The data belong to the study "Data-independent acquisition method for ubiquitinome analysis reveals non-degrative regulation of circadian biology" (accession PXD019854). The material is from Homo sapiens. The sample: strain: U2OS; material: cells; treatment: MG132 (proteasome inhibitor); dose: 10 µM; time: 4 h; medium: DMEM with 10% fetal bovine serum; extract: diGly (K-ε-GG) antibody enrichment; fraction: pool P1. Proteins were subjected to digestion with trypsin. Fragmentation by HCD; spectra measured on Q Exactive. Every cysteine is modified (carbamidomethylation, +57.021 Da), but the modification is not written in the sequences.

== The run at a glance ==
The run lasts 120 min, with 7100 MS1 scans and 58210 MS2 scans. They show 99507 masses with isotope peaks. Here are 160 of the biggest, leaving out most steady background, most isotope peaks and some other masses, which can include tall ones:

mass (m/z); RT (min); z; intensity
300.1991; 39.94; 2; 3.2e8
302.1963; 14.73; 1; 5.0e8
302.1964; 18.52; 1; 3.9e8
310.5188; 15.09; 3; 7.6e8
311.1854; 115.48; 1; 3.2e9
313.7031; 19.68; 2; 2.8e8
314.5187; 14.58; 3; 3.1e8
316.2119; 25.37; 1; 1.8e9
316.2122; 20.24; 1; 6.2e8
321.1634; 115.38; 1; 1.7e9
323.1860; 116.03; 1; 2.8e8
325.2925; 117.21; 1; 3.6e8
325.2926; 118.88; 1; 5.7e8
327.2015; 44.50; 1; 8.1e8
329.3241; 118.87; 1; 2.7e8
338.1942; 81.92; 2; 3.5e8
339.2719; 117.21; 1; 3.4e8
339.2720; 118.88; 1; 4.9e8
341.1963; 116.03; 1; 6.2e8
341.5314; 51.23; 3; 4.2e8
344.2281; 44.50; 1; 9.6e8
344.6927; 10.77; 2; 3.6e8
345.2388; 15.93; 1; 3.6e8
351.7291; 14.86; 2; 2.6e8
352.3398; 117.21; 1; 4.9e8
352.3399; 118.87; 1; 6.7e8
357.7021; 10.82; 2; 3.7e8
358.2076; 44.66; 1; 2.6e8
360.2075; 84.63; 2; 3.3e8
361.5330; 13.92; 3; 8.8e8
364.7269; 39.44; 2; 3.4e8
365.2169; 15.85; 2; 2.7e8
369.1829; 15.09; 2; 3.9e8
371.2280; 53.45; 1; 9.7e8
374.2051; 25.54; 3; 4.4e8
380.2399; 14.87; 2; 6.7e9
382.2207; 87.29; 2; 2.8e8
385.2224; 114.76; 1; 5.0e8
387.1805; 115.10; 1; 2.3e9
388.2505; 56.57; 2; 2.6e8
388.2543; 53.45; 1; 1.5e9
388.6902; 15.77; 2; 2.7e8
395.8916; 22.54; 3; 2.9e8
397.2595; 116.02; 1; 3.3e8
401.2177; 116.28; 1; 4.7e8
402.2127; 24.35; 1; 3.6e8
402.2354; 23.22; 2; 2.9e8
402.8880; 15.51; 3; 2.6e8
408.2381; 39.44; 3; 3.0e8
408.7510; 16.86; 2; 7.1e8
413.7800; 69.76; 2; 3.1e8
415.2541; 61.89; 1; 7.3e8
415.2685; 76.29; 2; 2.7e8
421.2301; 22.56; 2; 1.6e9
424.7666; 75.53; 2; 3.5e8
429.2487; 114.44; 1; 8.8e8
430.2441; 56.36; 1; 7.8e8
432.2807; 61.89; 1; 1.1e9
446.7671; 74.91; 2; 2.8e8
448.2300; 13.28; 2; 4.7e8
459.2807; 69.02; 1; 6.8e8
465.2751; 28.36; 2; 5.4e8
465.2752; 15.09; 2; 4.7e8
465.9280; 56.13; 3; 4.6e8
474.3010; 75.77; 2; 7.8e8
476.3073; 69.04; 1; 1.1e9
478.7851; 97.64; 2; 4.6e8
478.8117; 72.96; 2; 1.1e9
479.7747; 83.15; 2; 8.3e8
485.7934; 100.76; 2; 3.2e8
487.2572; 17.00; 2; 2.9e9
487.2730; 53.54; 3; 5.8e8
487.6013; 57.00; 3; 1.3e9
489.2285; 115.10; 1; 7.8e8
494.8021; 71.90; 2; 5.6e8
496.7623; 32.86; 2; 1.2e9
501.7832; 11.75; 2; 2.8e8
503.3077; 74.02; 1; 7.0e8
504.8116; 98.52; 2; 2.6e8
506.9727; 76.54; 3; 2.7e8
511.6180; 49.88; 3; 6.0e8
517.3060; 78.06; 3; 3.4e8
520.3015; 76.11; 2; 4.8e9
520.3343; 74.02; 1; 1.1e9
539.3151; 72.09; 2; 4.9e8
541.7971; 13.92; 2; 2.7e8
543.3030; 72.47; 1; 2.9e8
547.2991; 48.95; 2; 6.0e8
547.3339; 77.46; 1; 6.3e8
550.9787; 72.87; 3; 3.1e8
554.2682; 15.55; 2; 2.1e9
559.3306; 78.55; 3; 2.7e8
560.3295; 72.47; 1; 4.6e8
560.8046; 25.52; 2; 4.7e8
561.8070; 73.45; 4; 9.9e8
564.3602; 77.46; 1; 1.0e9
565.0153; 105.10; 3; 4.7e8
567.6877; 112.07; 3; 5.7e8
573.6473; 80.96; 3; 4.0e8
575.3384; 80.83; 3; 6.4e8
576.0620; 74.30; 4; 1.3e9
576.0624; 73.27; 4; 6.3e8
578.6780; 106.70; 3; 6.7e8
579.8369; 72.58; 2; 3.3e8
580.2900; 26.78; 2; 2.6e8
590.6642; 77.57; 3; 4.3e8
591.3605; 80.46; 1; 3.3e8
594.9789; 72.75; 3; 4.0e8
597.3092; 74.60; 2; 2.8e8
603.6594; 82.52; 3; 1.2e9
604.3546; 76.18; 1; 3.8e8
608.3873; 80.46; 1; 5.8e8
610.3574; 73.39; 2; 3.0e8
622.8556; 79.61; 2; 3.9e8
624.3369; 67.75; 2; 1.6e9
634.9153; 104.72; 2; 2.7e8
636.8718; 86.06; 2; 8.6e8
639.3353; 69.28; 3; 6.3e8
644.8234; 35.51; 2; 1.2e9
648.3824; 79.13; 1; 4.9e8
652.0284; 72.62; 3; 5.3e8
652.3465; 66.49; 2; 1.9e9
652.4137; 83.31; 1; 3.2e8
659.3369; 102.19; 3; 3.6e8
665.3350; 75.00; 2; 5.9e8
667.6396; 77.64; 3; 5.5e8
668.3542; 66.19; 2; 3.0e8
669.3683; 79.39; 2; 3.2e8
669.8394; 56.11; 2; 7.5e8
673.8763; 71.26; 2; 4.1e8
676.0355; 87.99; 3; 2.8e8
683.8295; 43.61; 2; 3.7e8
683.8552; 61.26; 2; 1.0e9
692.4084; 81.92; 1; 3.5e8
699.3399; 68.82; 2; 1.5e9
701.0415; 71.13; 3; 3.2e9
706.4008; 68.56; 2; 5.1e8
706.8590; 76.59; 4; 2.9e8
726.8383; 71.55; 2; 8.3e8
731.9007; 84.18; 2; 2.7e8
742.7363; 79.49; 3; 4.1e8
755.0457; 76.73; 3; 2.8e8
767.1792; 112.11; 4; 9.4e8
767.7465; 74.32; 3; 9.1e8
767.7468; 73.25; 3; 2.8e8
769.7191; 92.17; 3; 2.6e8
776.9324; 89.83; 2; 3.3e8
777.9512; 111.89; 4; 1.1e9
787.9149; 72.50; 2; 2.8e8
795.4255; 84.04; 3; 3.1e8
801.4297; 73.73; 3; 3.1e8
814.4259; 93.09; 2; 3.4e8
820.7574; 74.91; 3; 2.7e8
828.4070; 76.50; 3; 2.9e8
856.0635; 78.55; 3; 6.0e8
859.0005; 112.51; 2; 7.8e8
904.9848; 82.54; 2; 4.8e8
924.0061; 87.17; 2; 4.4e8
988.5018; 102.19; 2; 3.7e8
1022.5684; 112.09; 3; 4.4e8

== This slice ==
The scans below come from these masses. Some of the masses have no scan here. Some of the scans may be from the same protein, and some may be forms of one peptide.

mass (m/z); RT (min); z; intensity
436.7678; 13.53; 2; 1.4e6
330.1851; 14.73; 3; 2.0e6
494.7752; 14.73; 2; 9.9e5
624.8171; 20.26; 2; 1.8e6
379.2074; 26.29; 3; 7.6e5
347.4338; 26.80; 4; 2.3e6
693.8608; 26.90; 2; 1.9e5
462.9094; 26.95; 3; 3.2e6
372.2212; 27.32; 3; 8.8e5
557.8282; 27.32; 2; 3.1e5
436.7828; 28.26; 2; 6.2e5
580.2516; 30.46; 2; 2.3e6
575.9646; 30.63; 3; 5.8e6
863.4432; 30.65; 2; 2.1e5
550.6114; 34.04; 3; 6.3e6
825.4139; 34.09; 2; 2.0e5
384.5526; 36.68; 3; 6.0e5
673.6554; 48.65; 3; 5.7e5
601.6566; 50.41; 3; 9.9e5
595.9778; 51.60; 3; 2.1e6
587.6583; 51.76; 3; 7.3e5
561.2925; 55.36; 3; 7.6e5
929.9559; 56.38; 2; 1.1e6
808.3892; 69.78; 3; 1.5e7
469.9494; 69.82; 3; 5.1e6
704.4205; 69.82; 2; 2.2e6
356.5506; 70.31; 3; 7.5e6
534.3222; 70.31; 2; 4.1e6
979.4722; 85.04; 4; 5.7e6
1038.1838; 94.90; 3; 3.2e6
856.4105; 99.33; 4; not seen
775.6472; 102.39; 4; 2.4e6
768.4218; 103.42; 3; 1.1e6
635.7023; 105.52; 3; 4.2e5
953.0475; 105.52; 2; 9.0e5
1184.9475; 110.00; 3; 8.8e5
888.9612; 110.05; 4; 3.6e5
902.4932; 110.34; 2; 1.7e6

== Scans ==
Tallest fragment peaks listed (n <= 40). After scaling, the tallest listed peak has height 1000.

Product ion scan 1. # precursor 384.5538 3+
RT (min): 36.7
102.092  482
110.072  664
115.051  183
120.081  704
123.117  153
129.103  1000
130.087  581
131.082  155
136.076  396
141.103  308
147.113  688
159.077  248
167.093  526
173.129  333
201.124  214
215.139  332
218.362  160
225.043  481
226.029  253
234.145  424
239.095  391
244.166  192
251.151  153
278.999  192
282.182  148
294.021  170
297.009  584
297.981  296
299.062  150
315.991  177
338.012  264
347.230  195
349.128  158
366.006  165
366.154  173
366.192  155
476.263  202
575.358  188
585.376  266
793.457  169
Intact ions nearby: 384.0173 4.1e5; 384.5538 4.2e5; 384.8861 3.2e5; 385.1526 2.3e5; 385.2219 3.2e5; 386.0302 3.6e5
Sequences that fit:
- TGTVGFK[+114.0429]ISK (85%)
Labelled peaks: 120.081 = imm(F), 129.103 = y1-H2O, 130.087 = y1-NH3, 131.082 = a2, 147.113 = y1, 159.077 = b2, 234.145 = y2, 347.230 = y3, 793.457 = y6

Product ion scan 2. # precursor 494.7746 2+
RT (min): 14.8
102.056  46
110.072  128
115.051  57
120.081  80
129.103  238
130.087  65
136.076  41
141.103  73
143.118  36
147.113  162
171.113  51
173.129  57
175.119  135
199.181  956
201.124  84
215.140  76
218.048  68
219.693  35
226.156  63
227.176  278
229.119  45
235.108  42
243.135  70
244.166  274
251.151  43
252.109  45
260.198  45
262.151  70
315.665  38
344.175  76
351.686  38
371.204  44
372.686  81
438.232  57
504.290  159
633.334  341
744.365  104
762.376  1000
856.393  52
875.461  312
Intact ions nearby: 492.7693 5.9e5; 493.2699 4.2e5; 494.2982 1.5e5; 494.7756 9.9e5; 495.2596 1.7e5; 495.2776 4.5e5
Sequences that fit:
- ILEEK[+114.0429]SR (98%)
Labelled peaks: 102.056 = imm(E), 175.119 = y1, 199.181 = a2, 215.140 = internal LE-CO, 227.176 = b2, 243.135 = internal LE, 262.151 = y2, 372.686 = y5-H2O++, 438.232 = y6++, 504.290 = y3, 633.334 = y4, 744.365 = y5-H2O, 762.376 = y5, 875.461 = y6

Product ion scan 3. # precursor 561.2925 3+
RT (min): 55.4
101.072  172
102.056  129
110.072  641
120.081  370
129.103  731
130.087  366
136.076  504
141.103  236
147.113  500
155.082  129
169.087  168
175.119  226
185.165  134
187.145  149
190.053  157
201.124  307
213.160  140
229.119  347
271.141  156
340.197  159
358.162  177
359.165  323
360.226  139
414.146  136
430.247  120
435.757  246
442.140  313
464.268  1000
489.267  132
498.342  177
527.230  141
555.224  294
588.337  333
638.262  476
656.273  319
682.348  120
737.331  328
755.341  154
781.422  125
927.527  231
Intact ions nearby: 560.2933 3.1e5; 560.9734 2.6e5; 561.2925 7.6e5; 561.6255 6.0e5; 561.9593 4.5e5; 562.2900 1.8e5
Sequences that fit:
- [+42.0106]-M[+15.9949]DHITVPK[+114.0429]VENVK (99%)
Labelled peaks: 102.056 = imm(E), 110.072 = imm(H), 129.103 = y1-H2O, 130.087 = y1-NH3, 147.113 = y1, 190.053 = b1, 201.124 = internal TV, 229.119 = internal VE, 340.197 = internal PK[+114.0429], 360.226 = y3, 414.146 = a3, 442.140 = b3, 464.268 = y7++, 489.267 = y4, 527.230 = a4, 555.224 = b4, 588.337 = y5, 638.262 = b5-H2O, 656.273 = b5, 737.331 = b6-H2O, 755.341 = b6, 781.422 = internal PK[+114.0429]VENV, 927.527 = y7

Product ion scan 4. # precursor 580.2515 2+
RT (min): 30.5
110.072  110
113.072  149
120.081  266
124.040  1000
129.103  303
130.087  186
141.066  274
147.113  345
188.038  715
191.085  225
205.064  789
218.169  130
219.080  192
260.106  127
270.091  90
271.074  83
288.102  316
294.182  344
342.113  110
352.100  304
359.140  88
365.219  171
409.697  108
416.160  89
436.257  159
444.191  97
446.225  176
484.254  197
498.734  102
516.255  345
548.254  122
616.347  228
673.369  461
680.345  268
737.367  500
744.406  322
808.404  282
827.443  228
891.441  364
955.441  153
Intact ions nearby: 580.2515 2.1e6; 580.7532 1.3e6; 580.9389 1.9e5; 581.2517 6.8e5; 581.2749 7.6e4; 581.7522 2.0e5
Sequences that fit:
- GMM[+31.9898]AGPM[+15.9949]AAFK (80%)
- GM[+31.9898]MAGPM[+15.9949]AAFK (10%)
The site of the modification is ambiguous.
Labelled peaks, taking the likeliest candidate: 120.081 = imm(F), 129.103 = y1-H2O, 130.087 = y1-NH3, 147.113 = y1, 294.182 = y2, 352.100 = b3, 365.219 = y3, 436.257 = y4, 548.254 = p-CH4SO++, 616.347 = y6-CH4SO, 673.369 = y7-CH4SO, 680.345 = y6, 737.367 = y7, 744.406 = y8-CH4SO, 808.404 = y8

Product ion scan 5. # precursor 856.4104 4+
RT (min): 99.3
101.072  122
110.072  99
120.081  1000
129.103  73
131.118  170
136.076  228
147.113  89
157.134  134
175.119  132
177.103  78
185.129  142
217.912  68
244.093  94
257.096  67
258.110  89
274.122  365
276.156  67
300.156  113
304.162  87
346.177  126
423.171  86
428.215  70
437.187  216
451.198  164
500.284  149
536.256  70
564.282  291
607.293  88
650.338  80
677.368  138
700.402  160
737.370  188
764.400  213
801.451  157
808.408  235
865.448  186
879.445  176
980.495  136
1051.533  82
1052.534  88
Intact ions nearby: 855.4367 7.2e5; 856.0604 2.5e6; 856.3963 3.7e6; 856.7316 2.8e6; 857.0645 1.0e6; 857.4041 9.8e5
Sequences that fit:
- LSDQCTGLQGFLVFHSFGGGTGSGFTSLLM[+15.9949]ER (90%)
Labelled peaks: 101.072 = imm(Q), 110.072 = imm(H), 120.081 = imm(F), 175.119 = y1, 304.162 = y2, 451.198 = y3, 500.284 = y4-CH4SO, 564.282 = y4, 607.293 = y11++, 677.368 = y5, 700.402 = y6-CH4SO, 764.400 = y6, 801.451 = y7-CH4SO, 865.448 = y7, 1051.533 = y9-H2O, 1052.534 = y9-H2O 13C
Looks chimeric with: LCYVALDFEQEM[+15.9949]ATAASSSSLEK [z=3] - 147.113 = y1, 274.122 = b2, 276.156 = y2, 437.187 = b3, 536.256 = b4, 650.338 = y6, 737.370 = y7, 808.408 = y8, 879.445 = y9, 980.495 = y10

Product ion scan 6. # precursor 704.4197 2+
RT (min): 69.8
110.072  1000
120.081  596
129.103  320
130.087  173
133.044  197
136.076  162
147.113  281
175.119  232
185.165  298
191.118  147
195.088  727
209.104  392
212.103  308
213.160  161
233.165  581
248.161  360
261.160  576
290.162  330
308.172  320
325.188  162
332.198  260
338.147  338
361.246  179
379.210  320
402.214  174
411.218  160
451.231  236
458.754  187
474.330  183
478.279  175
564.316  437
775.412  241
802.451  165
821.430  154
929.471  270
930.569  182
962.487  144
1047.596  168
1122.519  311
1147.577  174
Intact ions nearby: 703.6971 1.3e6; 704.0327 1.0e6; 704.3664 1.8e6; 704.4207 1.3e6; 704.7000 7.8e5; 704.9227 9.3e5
Sequences that fit:
- HGLAVGANTILLTK (99%)
Labelled peaks: 110.072 = imm(H), 129.103 = y1-H2O, 130.087 = y1-NH3, 147.113 = y1, 195.088 = b2, 248.161 = y2, 290.162 = b3-H2O, 308.172 = b3, 361.246 = y3, 379.210 = b4, 402.214 = b9-H2O++, 411.218 = b9++, 458.754 = b10-H2O++, 474.330 = y4, 478.279 = b5, 821.430 = b9, 930.569 = y9, 1047.596 = b11

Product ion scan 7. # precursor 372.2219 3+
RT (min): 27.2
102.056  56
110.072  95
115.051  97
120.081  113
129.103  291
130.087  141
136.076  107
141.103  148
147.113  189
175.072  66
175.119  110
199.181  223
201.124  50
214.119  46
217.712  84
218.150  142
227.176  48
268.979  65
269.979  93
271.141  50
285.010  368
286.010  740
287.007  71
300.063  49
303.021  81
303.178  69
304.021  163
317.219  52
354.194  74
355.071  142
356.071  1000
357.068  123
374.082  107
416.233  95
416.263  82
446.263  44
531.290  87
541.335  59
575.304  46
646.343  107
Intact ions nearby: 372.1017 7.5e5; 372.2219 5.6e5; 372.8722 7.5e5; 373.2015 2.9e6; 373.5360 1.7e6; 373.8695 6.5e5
Sequences that fit:
- LLK[+114.0429]AEEVAK (99%)
Labelled peaks: 102.056 = imm(E), 129.103 = y1-H2O, 130.087 = y1-NH3, 147.113 = y1, 199.181 = a2, 201.124 = y2-NH3, 218.150 = y2, 227.176 = b2, 317.219 = y3, 446.263 = y4, 575.304 = y5, 646.343 = y6

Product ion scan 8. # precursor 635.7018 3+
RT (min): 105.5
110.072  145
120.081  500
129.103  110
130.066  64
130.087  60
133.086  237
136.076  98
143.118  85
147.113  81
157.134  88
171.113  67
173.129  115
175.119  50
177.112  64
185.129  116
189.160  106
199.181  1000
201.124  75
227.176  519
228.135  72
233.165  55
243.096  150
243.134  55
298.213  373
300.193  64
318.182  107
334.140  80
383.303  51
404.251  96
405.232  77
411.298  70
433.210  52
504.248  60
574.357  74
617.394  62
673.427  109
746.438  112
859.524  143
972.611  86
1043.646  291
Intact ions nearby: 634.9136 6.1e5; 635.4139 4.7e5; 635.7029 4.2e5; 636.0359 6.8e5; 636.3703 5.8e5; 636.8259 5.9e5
Sequences that fit:
- IGFLGLGLM[+15.9949]GSGIVSNLLK (90%)
Labelled peaks: 120.081 = imm(F), 129.103 = y1-H2O, 130.087 = y1-NH3, 143.118 = a2, 147.113 = y1, 171.113 = b2, 318.182 = b3, 574.357 = y5, 673.427 = y6

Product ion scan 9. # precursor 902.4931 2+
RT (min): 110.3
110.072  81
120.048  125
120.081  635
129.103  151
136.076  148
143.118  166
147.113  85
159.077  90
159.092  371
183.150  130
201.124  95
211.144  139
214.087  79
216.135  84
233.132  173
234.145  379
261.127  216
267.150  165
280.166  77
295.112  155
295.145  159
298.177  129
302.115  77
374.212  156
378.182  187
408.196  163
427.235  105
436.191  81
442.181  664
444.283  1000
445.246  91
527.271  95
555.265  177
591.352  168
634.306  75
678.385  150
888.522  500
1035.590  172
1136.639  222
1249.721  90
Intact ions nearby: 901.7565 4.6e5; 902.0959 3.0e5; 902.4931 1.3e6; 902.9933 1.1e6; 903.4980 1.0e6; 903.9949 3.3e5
Sequences that fit:
- FFM[+15.9949]LLTFPLSFPISK (99%)
Labelled peaks: 120.081 = imm(F), 129.103 = y1-H2O, 147.113 = y1, 183.150 = internal PL-CO, 201.124 = internal LS, 211.144 = internal PL, 216.135 = y2-H2O, 233.132 = internal M[+15.9949]L-CO, 234.145 = y2, 261.127 = internal M[+15.9949]L, 267.150 = a2, 280.166 = internal PLS-H2O, 295.112 = internal FM[+15.9949], 295.145 = b2, 298.177 = internal PLS, 374.212 = internal M[+15.9949]LL, 378.182 = b3-CH4SO, 408.196 = internal FM[+15.9949]L, 442.181 = b3, 444.283 = y4, 445.246 = internal FPLS, 527.271 = a4, 555.265 = b4, 591.352 = y5, 678.385 = y6, 888.522 = y8, 1035.590 = y9, 1136.639 = y10, 1249.721 = y11

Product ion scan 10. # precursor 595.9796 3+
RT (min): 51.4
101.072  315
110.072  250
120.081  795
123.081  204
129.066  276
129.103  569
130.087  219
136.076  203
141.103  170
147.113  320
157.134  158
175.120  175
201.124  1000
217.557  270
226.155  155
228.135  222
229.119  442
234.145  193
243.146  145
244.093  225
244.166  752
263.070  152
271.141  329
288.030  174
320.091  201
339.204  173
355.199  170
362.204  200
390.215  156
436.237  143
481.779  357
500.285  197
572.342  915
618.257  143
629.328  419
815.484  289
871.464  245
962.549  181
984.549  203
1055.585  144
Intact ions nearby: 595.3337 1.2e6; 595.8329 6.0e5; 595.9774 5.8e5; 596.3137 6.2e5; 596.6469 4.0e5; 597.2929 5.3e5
Sequences that fit:
- AGDM[+15.9949]LNLALK[+114.0429]EQQPK (99%)
Labelled peaks: 101.072 = a2, 129.066 = b2, 129.103 = y1-H2O, 130.087 = y1-NH3, 147.113 = y1, 226.155 = y2-H2O, 244.093 = b3, 244.166 = y2, 320.091 = internal GDM[+15.9949], 355.199 = y3-NH3, 436.237 = y6++, 500.285 = y4, 618.257 = b6, 629.328 = y5, 871.464 = y6, 984.549 = y7, 1055.585 = y8

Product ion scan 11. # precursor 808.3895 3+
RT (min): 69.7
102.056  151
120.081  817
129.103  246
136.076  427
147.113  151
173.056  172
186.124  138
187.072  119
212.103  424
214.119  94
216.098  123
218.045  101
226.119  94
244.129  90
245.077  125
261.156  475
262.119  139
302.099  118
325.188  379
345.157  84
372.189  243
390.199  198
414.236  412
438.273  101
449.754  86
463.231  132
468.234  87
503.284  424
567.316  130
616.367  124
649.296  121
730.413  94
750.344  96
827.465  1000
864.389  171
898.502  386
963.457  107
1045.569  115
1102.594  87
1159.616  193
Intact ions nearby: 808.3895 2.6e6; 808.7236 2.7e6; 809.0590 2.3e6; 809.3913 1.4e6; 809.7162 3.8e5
Sequences that fit:
- YGK[+114.0429]DATNVGDEGGFAPNILENK (99%)
Labelled peaks: 102.056 = imm(E), 120.081 = imm(F), 129.103 = y1-H2O, 136.076 = imm(Y), 147.113 = y1, 173.056 = internal GD, 186.124 = internal NV-CO, 187.072 = internal DA, 212.103 = internal PN, 214.119 = internal NV, 216.098 = internal TN, 244.129 = y2-NH3, 245.077 = internal DE, 261.156 = y2, 262.119 = internal GGF, 302.099 = internal GDE, 325.188 = internal PNI, 372.189 = y3-H2O, 390.199 = y3, 414.236 = y7++, 438.273 = internal PNIL, 449.754 = y8++, 463.231 = b3, 503.284 = y4, 567.316 = internal PNILE, 616.367 = y5, 649.296 = b5, 730.413 = y6, 750.344 = b6, 827.465 = y7, 864.389 = b7, 898.502 = y8, 963.457 = b8, 1045.569 = y9, 1102.594 = y10, 1159.616 = y11

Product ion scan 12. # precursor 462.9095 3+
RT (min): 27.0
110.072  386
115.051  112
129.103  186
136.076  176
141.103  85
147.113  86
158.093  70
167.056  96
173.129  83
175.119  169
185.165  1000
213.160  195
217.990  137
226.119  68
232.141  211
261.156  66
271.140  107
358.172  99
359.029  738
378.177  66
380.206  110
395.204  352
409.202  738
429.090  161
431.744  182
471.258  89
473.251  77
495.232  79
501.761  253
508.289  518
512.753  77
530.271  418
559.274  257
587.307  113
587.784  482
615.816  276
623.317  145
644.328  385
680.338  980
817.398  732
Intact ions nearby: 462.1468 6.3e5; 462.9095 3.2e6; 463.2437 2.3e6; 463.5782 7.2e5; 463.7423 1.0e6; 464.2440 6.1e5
Sequences that fit:
- VLDK[+114.0429]HGDIYGR (99%)
Labelled peaks: 110.072 = imm(H), 136.076 = imm(Y), 158.093 = y1-NH3, 175.119 = y1, 185.165 = a2, 213.160 = b2, 232.141 = y2, 358.172 = internal DK[+114.0429], 378.177 = y3-NH3, 380.206 = internal K[+114.0429]H, 395.204 = y3, 409.202 = y7++, 471.258 = internal LDK[+114.0429], 495.232 = internal DK[+114.0429]H, 508.289 = y4, 530.271 = y8++, 587.784 = y9++, 623.317 = y5, 644.328 = y10++, 680.338 = y6, 817.398 = y7

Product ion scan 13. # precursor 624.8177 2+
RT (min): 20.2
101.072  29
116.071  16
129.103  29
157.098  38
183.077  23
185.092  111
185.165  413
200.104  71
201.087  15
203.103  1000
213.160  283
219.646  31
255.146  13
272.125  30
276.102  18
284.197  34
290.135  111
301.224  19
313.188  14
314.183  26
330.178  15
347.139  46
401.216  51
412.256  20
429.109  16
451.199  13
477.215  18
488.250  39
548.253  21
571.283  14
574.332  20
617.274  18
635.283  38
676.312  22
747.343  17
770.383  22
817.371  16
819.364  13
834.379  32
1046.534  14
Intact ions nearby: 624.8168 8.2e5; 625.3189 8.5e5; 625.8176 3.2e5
Sequences that fit:
- VLAQM[+15.9949]SK[+114.0429]ASPS (99%)
Labelled peaks: 101.072 = imm(Q), 185.092 = y2-H2O, 185.165 = a2, 200.104 = internal AQ, 203.103 = y2, 213.160 = b2, 272.125 = y3-H2O, 276.102 = internal QM[+15.9949], 284.197 = b3, 290.135 = y3, 313.188 = internal LAQ, 314.183 = internal K[+114.0429]A, 330.178 = internal SK[+114.0429], 347.139 = internal AQM[+15.9949], 401.216 = internal SK[+114.0429]A, 412.256 = b4, 477.215 = internal M[+15.9949]SK[+114.0429], 488.250 = internal SK[+114.0429]AS, 548.253 = internal M[+15.9949]SK[+114.0429]A, 819.364 = y7-H2O, 1046.534 = b9

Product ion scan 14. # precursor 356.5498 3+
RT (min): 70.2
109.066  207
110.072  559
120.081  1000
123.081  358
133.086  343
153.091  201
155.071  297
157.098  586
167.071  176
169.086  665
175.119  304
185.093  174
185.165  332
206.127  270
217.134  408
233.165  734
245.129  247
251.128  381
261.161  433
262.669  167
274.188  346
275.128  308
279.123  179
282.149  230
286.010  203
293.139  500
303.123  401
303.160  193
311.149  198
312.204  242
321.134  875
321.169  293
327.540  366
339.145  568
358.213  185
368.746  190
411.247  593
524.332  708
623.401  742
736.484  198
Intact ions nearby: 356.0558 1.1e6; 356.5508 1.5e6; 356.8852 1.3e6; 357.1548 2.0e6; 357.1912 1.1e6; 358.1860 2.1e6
Sequences that fit:
- SPFLVLHVR (99%)
Labelled peaks: 110.072 = imm(H), 120.081 = imm(F), 157.098 = a2, 175.119 = y1, 185.093 = b2, 206.127 = y3++, 262.669 = y4++, 274.188 = y2, 312.204 = y5++, 327.540 = y8+++, 358.213 = internal PFL, 368.746 = y6++, 411.247 = y3, 524.332 = y4, 623.401 = y5, 736.484 = y6

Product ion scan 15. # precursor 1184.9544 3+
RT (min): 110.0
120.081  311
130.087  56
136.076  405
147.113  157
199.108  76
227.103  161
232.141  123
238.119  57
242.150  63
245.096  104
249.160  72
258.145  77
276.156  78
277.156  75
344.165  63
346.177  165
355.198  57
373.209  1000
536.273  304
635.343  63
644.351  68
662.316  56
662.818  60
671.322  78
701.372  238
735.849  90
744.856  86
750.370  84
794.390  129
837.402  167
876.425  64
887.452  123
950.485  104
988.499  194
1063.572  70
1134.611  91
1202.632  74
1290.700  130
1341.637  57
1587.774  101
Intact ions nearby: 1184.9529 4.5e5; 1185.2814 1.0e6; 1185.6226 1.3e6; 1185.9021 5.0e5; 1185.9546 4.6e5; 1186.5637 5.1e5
Sequences that fit:
- IFLENLEHEDTFVYLSAIQGVALLSDVYPEK (90%)
Labelled peaks: 120.081 = imm(F), 130.087 = y1-NH3, 136.076 = imm(Y), 147.113 = y1, 199.108 = internal PE-CO, 227.103 = internal PE, 242.150 = internal IQ, 249.160 = internal YL-CO, 258.145 = y2-H2O, 276.156 = y2, 277.156 = internal YL, 355.198 = y3-H2O, 373.209 = y3, 536.273 = y4, 635.343 = y5, 662.316 = b11-H2O++, 662.818 = b11-H2O++ 13C, 671.322 = b11++, 701.372 = y13-NH3++, 735.849 = b12-H2O++, 744.856 = b12++, 750.370 = y6, 794.390 = b13++, 837.402 = y7, 950.485 = y8, 1063.572 = y9, 1134.611 = y10, 1290.700 = y12, 1341.637 = b11, 1587.774 = b13
Looks chimeric with: DLGDGVYGFEYYPM[+15.9949]VPGTYIVTITWGGQNIGR [z=3] - 232.141 = y2, 644.351 = y6, 887.452 = y8, 988.499 = y9, 1202.632 = y11

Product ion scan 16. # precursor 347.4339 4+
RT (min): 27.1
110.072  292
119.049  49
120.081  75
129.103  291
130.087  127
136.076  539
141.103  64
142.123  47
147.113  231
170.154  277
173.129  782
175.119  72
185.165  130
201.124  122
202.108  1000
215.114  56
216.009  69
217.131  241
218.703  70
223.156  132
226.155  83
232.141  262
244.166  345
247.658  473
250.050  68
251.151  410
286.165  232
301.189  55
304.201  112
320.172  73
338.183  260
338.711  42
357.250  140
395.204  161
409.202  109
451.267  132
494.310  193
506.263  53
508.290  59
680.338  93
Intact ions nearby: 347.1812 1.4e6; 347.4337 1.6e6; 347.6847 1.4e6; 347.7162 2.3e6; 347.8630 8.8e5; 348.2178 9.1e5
The same neutral mass as scan 12, in a different charge state and at about the same time. Recurring here: scan 12's y1, y2, y3, y4, y6 and y7++.
Sequences that fit:
- VLDK[+114.0429]HGDIYGR (99%)
Labelled peaks: 110.072 = imm(H), 136.076 = imm(Y), 175.119 = y1, 185.165 = a2, 215.114 = y2-NH3, 232.141 = y2, 395.204 = y3, 409.202 = y7++, 508.290 = y4, 680.338 = y6

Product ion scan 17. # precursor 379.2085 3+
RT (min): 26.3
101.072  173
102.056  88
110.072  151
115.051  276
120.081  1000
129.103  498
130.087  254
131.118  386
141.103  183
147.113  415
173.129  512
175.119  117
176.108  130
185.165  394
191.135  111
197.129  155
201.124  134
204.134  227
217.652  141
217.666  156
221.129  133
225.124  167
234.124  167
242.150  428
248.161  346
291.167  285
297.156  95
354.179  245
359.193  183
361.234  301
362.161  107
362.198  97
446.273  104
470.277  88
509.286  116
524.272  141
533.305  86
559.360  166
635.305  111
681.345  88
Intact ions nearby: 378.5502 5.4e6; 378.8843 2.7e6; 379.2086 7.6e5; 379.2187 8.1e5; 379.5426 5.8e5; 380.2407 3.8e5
Sequences that fit:
- QK[+114.0429]LQFETK (90%)
Labelled peaks: 101.072 = a1, 102.056 = imm(E), 120.081 = imm(F), 129.103 = y1-H2O, 130.087 = y1-NH3, 147.113 = y1, 248.161 = y2, 354.179 = b2-NH3, 359.193 = y3-H2O, 524.272 = y4, 635.305 = y5-NH3

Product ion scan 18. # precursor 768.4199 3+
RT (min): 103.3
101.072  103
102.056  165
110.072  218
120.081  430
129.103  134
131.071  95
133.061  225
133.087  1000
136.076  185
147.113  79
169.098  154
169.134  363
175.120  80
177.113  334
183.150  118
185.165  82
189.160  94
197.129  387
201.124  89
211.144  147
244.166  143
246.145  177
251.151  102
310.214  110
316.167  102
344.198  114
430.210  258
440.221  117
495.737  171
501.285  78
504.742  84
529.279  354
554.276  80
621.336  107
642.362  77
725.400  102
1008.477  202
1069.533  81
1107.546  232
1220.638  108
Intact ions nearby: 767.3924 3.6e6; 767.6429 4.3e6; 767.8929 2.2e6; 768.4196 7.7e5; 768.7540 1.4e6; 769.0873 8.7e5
Sequences that fit:
- HIADLAGNSEVILPVPAFNVIN (90%)
Labelled peaks: 102.056 = imm(E), 110.072 = imm(H), 120.081 = imm(F), 133.061 = y1, 246.145 = y2, 251.151 = b2, 310.214 = internal LPV, 316.167 = internal PAF, 430.210 = internal PAFN, 440.221 = b9++, 495.737 = b10-H2O++, 504.742 = b10++, 529.279 = internal PAFNV, 554.276 = b11++, 621.336 = b6, 642.362 = internal PAFNVI, 1008.477 = b10, 1107.546 = b11, 1220.638 = b12

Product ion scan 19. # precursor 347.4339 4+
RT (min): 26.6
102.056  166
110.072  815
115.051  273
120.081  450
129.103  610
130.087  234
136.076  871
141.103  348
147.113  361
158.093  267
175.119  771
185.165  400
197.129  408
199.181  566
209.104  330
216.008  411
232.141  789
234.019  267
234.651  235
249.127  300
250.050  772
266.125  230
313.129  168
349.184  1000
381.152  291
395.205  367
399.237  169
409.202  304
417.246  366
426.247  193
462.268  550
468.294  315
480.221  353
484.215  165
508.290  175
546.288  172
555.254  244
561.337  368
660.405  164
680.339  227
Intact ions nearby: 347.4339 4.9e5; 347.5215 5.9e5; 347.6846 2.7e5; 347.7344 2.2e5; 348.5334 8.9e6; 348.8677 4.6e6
Same precursor as scan 16. The peaks in common include that scan's y1, y2, y3, y4, y6 and y7++.
Sequences that fit:
- VLDK[+114.0429]HGDIYGR (99%)
Labelled peaks: 110.072 = imm(H), 136.076 = imm(Y), 158.093 = y1-NH3, 175.119 = y1, 185.165 = a2, 232.141 = y2, 395.205 = y3, 409.202 = y7++, 508.290 = y4, 680.339 = y6

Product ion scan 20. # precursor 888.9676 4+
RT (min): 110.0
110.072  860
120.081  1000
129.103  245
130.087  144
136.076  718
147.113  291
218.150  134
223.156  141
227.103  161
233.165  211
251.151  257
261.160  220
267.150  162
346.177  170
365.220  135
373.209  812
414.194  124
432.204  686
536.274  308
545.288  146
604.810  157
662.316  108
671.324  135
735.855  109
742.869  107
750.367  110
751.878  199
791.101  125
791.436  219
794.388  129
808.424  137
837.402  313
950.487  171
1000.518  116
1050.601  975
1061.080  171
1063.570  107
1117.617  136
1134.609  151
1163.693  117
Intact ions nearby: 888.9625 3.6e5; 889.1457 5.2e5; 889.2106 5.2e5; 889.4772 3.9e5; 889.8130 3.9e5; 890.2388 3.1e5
Same neutral mass as scan 15, in a different charge state and at about the same time. Shared peaks include that scan's y1, y3, y4, y6, y7, y8, y9 and y10.
Sequences that fit:
- IFLENLEHEDTFVYLSAIQGVALLSDVYPEK (90%)
Labelled peaks: 110.072 = imm(H), 120.081 = imm(F), 129.103 = y1-H2O, 130.087 = y1-NH3, 136.076 = imm(Y), 147.113 = y1, 227.103 = internal PE, 233.165 = a2, 261.160 = b2, 373.209 = y3, 536.274 = y4, 662.316 = b11-H2O++, 671.324 = b11++, 735.855 = b12-H2O++, 750.367 = y6, 794.388 = b13++, 837.402 = y7, 950.487 = y8, 1063.570 = y9, 1134.609 = y10
Looks chimeric with: FFHLADLFLSSSHLPAYLVAAFAK [z=3] - 218.150 = y2, 365.220 = y3, 432.204 = b3, 545.288 = b4, 1050.601 = y10, 1163.693 = y11

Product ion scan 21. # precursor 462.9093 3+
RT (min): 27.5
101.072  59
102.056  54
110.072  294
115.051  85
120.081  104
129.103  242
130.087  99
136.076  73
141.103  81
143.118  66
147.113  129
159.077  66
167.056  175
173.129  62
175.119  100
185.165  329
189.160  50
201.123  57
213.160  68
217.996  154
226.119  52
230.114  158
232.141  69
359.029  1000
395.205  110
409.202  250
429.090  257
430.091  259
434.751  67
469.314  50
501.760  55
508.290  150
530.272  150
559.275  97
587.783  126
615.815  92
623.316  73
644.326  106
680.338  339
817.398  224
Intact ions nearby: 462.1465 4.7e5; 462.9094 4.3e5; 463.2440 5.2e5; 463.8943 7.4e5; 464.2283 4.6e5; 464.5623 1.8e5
The same neutral mass as scan 16, at another charge and at about the same time. Recurring here: that scan's y1, y2, y3, y4, y6 and y7++.
Sequences that fit:
- VLDK[+114.0429]HGDIYGR (99%)
Labelled peaks: 110.072 = imm(H), 136.076 = imm(Y), 175.119 = y1, 185.165 = a2, 213.160 = b2, 232.141 = y2, 395.205 = y3, 409.202 = y7++, 508.290 = y4, 530.272 = y8++, 587.783 = y9++, 623.316 = y5, 644.326 = y10++, 680.338 = y6, 817.398 = y7

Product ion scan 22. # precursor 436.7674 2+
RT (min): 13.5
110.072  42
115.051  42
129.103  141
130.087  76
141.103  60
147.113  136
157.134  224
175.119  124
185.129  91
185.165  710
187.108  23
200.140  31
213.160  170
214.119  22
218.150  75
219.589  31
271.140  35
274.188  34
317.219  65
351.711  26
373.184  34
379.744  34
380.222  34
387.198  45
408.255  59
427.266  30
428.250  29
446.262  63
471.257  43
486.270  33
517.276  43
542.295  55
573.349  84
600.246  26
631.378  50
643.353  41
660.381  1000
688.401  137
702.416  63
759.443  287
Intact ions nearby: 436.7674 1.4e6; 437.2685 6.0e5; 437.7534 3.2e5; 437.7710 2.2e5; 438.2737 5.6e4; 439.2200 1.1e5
Sequences that fit:
- LAK[+114.0429]EVAK (90%)
Labelled peaks: 129.103 = y1-H2O, 130.087 = y1-NH3, 147.113 = y1, 157.134 = a2, 185.129 = b2, 200.140 = y2-H2O, 218.150 = y2, 317.219 = y3, 380.222 = y6++, 427.266 = b3, 428.250 = p-NH3++, 446.262 = y4, 471.257 = internal K[+114.0429]EV, 542.295 = internal AK[+114.0429]EV, 688.401 = y5, 759.443 = y6

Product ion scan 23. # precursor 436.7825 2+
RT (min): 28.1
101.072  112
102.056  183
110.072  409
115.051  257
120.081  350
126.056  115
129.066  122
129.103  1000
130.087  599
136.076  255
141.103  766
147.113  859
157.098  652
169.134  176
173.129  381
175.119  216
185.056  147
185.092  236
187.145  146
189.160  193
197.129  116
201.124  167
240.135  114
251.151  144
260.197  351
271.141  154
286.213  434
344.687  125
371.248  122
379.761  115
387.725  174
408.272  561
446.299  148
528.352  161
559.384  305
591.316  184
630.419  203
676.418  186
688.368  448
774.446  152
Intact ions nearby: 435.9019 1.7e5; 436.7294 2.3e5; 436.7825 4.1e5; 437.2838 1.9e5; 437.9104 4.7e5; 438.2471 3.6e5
Sequences that fit:
- K[+114.0429]ALSVLK (99%)
Labelled peaks: 129.103 = y1-H2O, 130.087 = y1-NH3, 147.113 = y1, 260.197 = y2, 446.299 = y4, 559.384 = y5, 630.419 = y6

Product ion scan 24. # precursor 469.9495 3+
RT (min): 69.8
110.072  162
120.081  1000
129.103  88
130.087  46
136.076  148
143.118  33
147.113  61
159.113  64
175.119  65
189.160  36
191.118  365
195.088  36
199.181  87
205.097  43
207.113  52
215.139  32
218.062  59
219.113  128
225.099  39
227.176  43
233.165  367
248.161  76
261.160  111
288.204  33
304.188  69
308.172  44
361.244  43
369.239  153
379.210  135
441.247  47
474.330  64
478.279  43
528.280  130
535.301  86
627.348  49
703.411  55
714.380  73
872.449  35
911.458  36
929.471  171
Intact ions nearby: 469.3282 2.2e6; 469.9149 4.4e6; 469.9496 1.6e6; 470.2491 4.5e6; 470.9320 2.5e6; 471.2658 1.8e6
Same neutral mass as scan 6, in a different charge state and at about the same time. Recurring here: scan 6's b2, b3, b4, b5, y1, y2, y3 and y4.
Sequences that fit:
- HGLAVGANTILLTK (99%)
Labelled peaks: 110.072 = imm(H), 129.103 = y1-H2O, 130.087 = y1-NH3, 147.113 = y1, 195.088 = b2, 248.161 = y2, 308.172 = b3, 361.244 = y3, 379.210 = b4, 474.330 = y4, 478.279 = b5, 535.301 = b6

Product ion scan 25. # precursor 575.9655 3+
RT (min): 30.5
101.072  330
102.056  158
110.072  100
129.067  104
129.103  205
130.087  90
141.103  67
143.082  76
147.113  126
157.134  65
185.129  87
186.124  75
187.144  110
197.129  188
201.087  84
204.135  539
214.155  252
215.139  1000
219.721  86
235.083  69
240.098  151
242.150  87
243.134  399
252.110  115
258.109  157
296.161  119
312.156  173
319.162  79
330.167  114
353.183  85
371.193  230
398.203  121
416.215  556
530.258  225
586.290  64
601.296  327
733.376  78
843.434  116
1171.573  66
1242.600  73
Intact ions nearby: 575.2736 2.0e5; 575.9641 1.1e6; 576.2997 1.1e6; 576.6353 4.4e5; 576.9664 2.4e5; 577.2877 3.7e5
Sequences that fit:
- LEQIAAEQK[+114.0429]ANPDGK (99%)
Labelled peaks: 101.072 = imm(Q), 102.056 = imm(E), 129.103 = y1-H2O, 130.087 = y1-NH3, 143.082 = internal AA, 147.113 = y1, 157.134 = internal IA-CO, 185.129 = internal IA, 186.124 = y2-H2O, 201.087 = internal AE, 204.135 = y2, 214.155 = internal QI-CO, 215.139 = a2, 240.098 = internal EQ-H2O, 242.150 = internal QI, 243.134 = b2, 258.109 = internal EQ, 319.162 = y3, 353.183 = b3-H2O, 371.193 = b3, 398.203 = y4-H2O, 416.215 = y4, 530.258 = y5, 586.290 = y10++, 601.296 = y6, 733.376 = y13-H2O++, 843.434 = y7, 1171.573 = y10, 1242.600 = y11

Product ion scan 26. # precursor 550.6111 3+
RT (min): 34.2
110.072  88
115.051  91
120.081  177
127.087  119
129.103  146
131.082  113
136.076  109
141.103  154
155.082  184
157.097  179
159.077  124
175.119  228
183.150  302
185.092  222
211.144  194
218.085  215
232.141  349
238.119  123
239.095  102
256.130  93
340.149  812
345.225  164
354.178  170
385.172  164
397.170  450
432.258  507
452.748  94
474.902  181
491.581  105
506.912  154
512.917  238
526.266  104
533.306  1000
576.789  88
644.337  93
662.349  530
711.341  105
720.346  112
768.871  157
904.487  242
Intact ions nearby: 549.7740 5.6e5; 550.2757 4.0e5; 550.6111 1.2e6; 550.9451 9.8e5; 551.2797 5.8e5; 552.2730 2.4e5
Sequences that fit:
- LPSAETM[+15.9949]K[+114.0429]ETSLGR (99%)
Labelled peaks: 131.082 = internal SA-CO, 157.097 = internal PS-CO, 159.077 = internal SA, 175.119 = y1, 183.150 = a2, 185.092 = internal PS, 211.144 = b2, 232.141 = y2, 238.119 = internal PSA-H2O, 256.130 = internal PSA, 345.225 = y3, 385.172 = internal PSAE, 432.258 = y4, 452.748 = y7++, 512.917 = y13+++, 526.266 = y8++, 533.306 = y5, 576.789 = y9++, 644.337 = y6-H2O, 662.349 = y6, 711.341 = y12-H2O++, 720.346 = y12++, 768.871 = y13++, 904.487 = y7

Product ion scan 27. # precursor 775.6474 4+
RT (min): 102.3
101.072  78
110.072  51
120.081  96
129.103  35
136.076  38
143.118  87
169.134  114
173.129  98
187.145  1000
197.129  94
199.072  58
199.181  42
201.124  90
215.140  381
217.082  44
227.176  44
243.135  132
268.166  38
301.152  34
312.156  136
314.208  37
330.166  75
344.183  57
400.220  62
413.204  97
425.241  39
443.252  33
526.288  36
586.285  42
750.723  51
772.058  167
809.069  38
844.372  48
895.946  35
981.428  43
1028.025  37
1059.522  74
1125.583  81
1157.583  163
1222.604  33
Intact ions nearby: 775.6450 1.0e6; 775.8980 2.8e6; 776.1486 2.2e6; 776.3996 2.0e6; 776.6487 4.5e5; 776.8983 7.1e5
Sequences that fit:
- TIESILEPVAQQISHLVIM[+15.9949]HEEGEVD[-18.0106]GK (40%)
Labelled peaks: 101.072 = imm(Q), 110.072 = imm(H), 129.103 = y1-H2O, 173.129 = internal SI-CO, 187.145 = a2, 197.129 = b2-H2O, 199.072 = internal ES-H2O, 199.181 = internal IL-CO, 201.124 = internal SI, 215.140 = b2, 217.082 = internal ES, 227.176 = internal IL, 243.135 = internal IE, 268.166 = internal PVA, 301.152 = y3, 312.156 = internal IES-H2O, 314.208 = internal SIL, 330.166 = internal IES, 344.183 = b3, 400.220 = y4, 413.204 = b4-H2O, 443.252 = internal IESI, 526.288 = b5-H2O, 586.285 = y6, 772.058 = y21+++, 844.372 = y8, 895.946 = y16++, 981.428 = y9, 1059.522 = y19++, 1125.583 = y21-CH4SO++, 1157.583 = y21++

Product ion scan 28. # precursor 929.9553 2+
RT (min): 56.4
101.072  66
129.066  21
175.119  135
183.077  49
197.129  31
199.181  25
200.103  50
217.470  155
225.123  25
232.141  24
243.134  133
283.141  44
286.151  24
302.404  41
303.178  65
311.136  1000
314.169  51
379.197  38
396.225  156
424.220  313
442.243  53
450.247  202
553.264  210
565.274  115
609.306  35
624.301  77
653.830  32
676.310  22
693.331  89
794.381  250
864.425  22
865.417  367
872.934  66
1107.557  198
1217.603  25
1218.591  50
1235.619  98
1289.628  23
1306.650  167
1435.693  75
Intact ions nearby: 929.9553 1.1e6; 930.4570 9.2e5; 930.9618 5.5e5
Sequences that fit:
- [-17.0265]-QAQLEAQK[+114.0429]ATQDFQR (99%)
Labelled peaks: 101.072 = imm(Q), 175.119 = y1, 183.077 = b2, 200.103 = internal AQ, 225.123 = internal LE-H2O, 243.134 = internal LE, 283.141 = a3, 286.151 = y2-NH3, 303.178 = y2, 311.136 = b3, 396.225 = a4, 424.220 = b4, 442.243 = internal AQK[+114.0429], 450.247 = y3, 553.264 = b5, 565.274 = y4, 609.306 = y9-H2O++, 624.301 = b6, 653.830 = y10++, 676.310 = y5-NH3, 693.331 = y5, 794.381 = y6, 865.417 = y7, 1107.557 = y8, 1217.603 = y9-H2O, 1218.591 = y9-NH3, 1235.619 = y9, 1289.628 = y10-NH3, 1306.650 = y10, 1435.693 = y11

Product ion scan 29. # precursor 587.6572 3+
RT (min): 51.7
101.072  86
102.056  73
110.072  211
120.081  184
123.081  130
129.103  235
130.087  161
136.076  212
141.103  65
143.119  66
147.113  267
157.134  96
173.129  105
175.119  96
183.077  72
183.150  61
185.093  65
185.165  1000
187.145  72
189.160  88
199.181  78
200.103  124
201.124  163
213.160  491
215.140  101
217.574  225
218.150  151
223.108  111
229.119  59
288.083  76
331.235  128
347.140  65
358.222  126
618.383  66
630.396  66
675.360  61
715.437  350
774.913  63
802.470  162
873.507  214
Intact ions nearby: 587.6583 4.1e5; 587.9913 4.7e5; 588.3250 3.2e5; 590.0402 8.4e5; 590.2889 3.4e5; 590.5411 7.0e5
Against scan 13, this peptide measures about 512.33 Da heavier. Recurring here: that scan's b2. Moved by the same mass: that scan's y2 to 715.437 (y7 here), y3 to 802.470 (y8 here).
Sequences that fit:
- VLAQM[+15.9949]SK[+114.0429]ASPSSLLAK (99%)
Labelled peaks: 101.072 = imm(Q), 129.103 = y1-H2O, 130.087 = y1-NH3, 147.113 = y1, 185.093 = internal SP, 185.165 = a2, 200.103 = internal AQ, 201.124 = y2-NH3, 213.160 = b2, 218.150 = y2, 331.235 = y3, 347.140 = internal AQM[+15.9949], 358.222 = y7++, 618.383 = y6, 675.360 = y12++, 715.437 = y7, 774.913 = y14++, 802.470 = y8, 873.507 = y9

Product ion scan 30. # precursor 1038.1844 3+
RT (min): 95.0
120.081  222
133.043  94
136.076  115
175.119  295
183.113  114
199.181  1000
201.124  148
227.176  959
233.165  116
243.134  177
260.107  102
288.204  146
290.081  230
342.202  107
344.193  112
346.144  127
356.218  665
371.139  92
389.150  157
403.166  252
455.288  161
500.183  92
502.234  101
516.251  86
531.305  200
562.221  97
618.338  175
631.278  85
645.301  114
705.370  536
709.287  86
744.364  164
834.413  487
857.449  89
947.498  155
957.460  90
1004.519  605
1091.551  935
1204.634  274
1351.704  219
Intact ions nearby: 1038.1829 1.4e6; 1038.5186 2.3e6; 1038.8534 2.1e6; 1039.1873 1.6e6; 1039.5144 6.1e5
Sequences that fit:
- LLEVCELK[+114.0429]TPTM[+15.9949]SEFLSGLESSGWLR (99%)
Labelled peaks: 120.081 = imm(F), 133.043 = imm(C(cam)), 175.119 = y1, 183.113 = internal LS-H2O, 199.181 = a2, 201.124 = internal LS, 227.176 = b2, 243.134 = internal LE, 260.107 = internal VC, 288.204 = y2, 290.081 = internal CE, 342.202 = internal LEV, 344.193 = internal K[+114.0429]T, 346.144 = internal PTM[+15.9949], 356.218 = b3, 371.139 = internal EVC-H2O, 389.150 = internal EVC, 403.166 = internal CEL, 455.288 = b4, 502.234 = internal LEVC, 531.305 = y4, 562.221 = internal PTM[+15.9949]SE, 618.338 = y5, 645.301 = internal CELK[+114.0429], 705.370 = y6, 709.287 = internal PTM[+15.9949]SEF, 744.364 = b6, 834.413 = y7, 857.449 = b7, 947.498 = y8, 1004.519 = y9, 1091.551 = y10, 1204.634 = y11, 1351.704 = y12

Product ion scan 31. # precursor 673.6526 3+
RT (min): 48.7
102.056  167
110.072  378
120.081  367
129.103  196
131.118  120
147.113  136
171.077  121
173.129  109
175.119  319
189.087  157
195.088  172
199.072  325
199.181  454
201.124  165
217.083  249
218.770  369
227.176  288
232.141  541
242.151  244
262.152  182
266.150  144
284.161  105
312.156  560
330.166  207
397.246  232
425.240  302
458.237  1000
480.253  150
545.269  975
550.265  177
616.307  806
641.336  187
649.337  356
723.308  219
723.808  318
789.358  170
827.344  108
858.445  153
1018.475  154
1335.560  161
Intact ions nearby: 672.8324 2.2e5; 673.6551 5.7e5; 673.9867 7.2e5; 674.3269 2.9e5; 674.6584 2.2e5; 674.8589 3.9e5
Sequences that fit:
- ESLLLQDSDCK[+114.0429]ASPEGR (99%)
Labelled peaks: 102.056 = a1, 173.129 = internal SL-CO, 175.119 = y1, 189.087 = a2, 199.072 = b2-H2O, 199.181 = internal LL-CO, 201.124 = internal SL, 217.083 = b2, 227.176 = internal LL, 232.141 = y2, 242.151 = internal LQ, 312.156 = b3-H2O, 330.166 = b3, 425.240 = b4-H2O, 458.237 = y4, 545.269 = y5, 616.307 = y6, 723.308 = y12-H2O++, 723.808 = y12-NH3++, 858.445 = y7, 1018.475 = y8, 1335.560 = y11

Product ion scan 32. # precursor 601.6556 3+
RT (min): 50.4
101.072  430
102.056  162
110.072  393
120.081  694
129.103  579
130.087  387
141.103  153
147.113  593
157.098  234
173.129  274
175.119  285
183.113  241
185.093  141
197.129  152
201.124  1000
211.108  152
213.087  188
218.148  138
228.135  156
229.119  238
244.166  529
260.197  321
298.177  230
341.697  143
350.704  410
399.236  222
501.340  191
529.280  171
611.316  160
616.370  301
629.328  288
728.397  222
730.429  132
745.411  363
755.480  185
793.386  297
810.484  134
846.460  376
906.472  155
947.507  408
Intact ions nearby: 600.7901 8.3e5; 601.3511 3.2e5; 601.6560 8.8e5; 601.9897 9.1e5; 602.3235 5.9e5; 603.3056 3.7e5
Sequences that fit:
- VGK[+114.0429]ETVQTTEDQILK (99%)
Labelled peaks: 101.072 = imm(Q), 102.056 = imm(E), 129.103 = a2, 130.087 = y1-NH3, 147.113 = y1, 157.098 = b2, 173.129 = internal TV-CO, 183.113 = internal TV-H2O, 201.124 = internal TV, 228.135 = internal VQ, 260.197 = y2, 399.236 = b3, 501.340 = y4, 529.280 = y9-H2O++, 611.316 = b5-H2O, 616.370 = y5, 629.328 = b5, 728.397 = b6, 745.411 = y6, 846.460 = y7, 947.507 = y8

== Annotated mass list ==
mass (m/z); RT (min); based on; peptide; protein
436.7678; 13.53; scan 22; LAK[+114.0429]EVAK; VCL
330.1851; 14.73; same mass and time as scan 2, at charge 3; ILEEK[+114.0429]SR; SYNE2
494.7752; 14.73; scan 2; ILEEK[+114.0429]SR; SYNE2
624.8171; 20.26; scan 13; VLAQM[+15.9949]SK[+114.0429]ASPS; TMEM94
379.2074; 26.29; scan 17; QK[+114.0429]LQFETK; TMEM94
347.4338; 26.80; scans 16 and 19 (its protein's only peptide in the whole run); VLDK[+114.0429]HGDIYGR; RYR1 (rests on one peptide)
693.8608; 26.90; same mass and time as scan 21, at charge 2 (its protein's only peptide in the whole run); VLDK[+114.0429]HGDIYGR; RYR1 (rests on one peptide)
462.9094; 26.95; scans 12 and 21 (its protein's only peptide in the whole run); VLDK[+114.0429]HGDIYGR; RYR1 (rests on one peptide)
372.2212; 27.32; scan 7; LLK[+114.0429]AEEVAK; ELK3
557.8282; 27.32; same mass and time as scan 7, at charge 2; LLK[+114.0429]AEEVAK; ELK3
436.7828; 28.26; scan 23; K[+114.0429]ALSVLK; TMEM94
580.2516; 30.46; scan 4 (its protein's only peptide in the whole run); GMM[+31.9898]AGPM[+15.9949]AAFK (site uncertain); GLYR1 (rests on one peptide)
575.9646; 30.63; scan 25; LEQIAAEQK[+114.0429]ANPDGK; RALY
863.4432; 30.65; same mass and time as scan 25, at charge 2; LEQIAAEQK[+114.0429]ANPDGK; RALY
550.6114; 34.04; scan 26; LPSAETM[+15.9949]K[+114.0429]ETSLGR; TMEM94
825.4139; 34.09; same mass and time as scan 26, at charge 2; LPSAETM[+15.9949]K[+114.0429]ETSLGR; TMEM94
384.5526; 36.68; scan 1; TGTVGFK[+114.0429]ISK; RAB34
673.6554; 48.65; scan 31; ESLLLQDSDCK[+114.0429]ASPEGR; ELK3
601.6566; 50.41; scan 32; VGK[+114.0429]ETVQTTEDQILK; VCL
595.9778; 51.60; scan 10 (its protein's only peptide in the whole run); AGDM[+15.9949]LNLALK[+114.0429]EQQPK; PEX13 (rests on one peptide)
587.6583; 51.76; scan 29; VLAQM[+15.9949]SK[+114.0429]ASPSSLLAK; TMEM94
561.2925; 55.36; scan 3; [+42.0106]-M[+15.9949]DHITVPK[+114.0429]VENVK; MTMR8
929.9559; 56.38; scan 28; [-17.0265]-QAQLEAQK[+114.0429]ATQDFQR; SH3BP5
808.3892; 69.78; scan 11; YGK[+114.0429]DATNVGDEGGFAPNILENK; ENO1
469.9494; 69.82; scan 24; HGLAVGANTILLTK; CNNM4
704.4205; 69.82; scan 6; HGLAVGANTILLTK; CNNM4
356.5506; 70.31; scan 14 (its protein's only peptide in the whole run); SPFLVLHVR; HERC3 (rests on one peptide)
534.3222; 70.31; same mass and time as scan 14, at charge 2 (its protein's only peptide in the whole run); SPFLVLHVR; HERC3 (rests on one peptide)
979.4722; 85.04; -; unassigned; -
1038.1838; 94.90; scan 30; LLEVCELK[+114.0429]TPTM[+15.9949]SEFLSGLESSGWLR; MTMR8
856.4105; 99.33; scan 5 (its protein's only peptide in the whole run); LSDQCTGLQGFLVFHSFGGGTGSGFTSLLM[+15.9949]ER; TUBA4A (rests on one peptide)
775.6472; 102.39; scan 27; TIESILEPVAQQISHLVIM[+15.9949]HEEGEVD[-18.0106]GK (only a guess); VCL, if the peptide is right
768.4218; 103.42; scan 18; HIADLAGNSEVILPVPAFNVIN; ENO1
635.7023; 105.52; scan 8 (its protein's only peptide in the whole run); IGFLGLGLM[+15.9949]GSGIVSNLLK; GLYR1 (rests on one peptide)
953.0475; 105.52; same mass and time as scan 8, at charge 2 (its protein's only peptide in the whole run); IGFLGLGLM[+15.9949]GSGIVSNLLK; GLYR1 (rests on one peptide)
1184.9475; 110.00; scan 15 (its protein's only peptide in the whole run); IFLENLEHEDTFVYLSAIQGVALLSDVYPEK; TANGO6 (rests on one peptide)
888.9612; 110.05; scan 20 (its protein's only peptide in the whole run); IFLENLEHEDTFVYLSAIQGVALLSDVYPEK; TANGO6 (rests on one peptide)
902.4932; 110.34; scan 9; FFM[+15.9949]LLTFPLSFPISK; CNNM4

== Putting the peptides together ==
- Scans 3 and 30: 2 peptides of Phosphatidylinositol-3,5-bisphosphate 3-phosphatase MTMR8 (MTMR8, Q96EF0). These scans cover residues 1-13 and 286-311 of its 704 residues.
- Scans 4 and 8: 2 peptides of Cytokine-like nuclear factor N-PAC (GLYR1, Q49A26). These scans cover residues 191-201 and 270-288 of its 553 residues.
- Scans 6, 9 and 24: 2 peptides of Metal transporter CNNM4 (CNNM4, Q6P4Q7). These scans cover residues 294-322 of its 775 residues.
- Scans 7 and 31: 2 peptides of ETS domain-containing protein Elk-3 (ELK3, P41970). These scans cover residues 35-43 and 103-119 of its 407 residues.
- Scans 11 and 18: 2 peptides of Alpha-enolase (ENO1, P06733). These scans cover residues 133-154 and 200-221 of its 434 residues.
- Scans 13, 17, 23, 26 and 29: 5 peptides of Transmembrane protein 94 (TMEM94, Q12767). These scans cover residues 21-27, 345-360, 658-671 and 1342-1349 of its 1356 residues.
- Scans 22 and 32: 2 peptides of Vinculin (VCL, P18206). These scans cover residues 57-71 and 1032-1038 of its 1134 residues. Scan 27 may belong here too.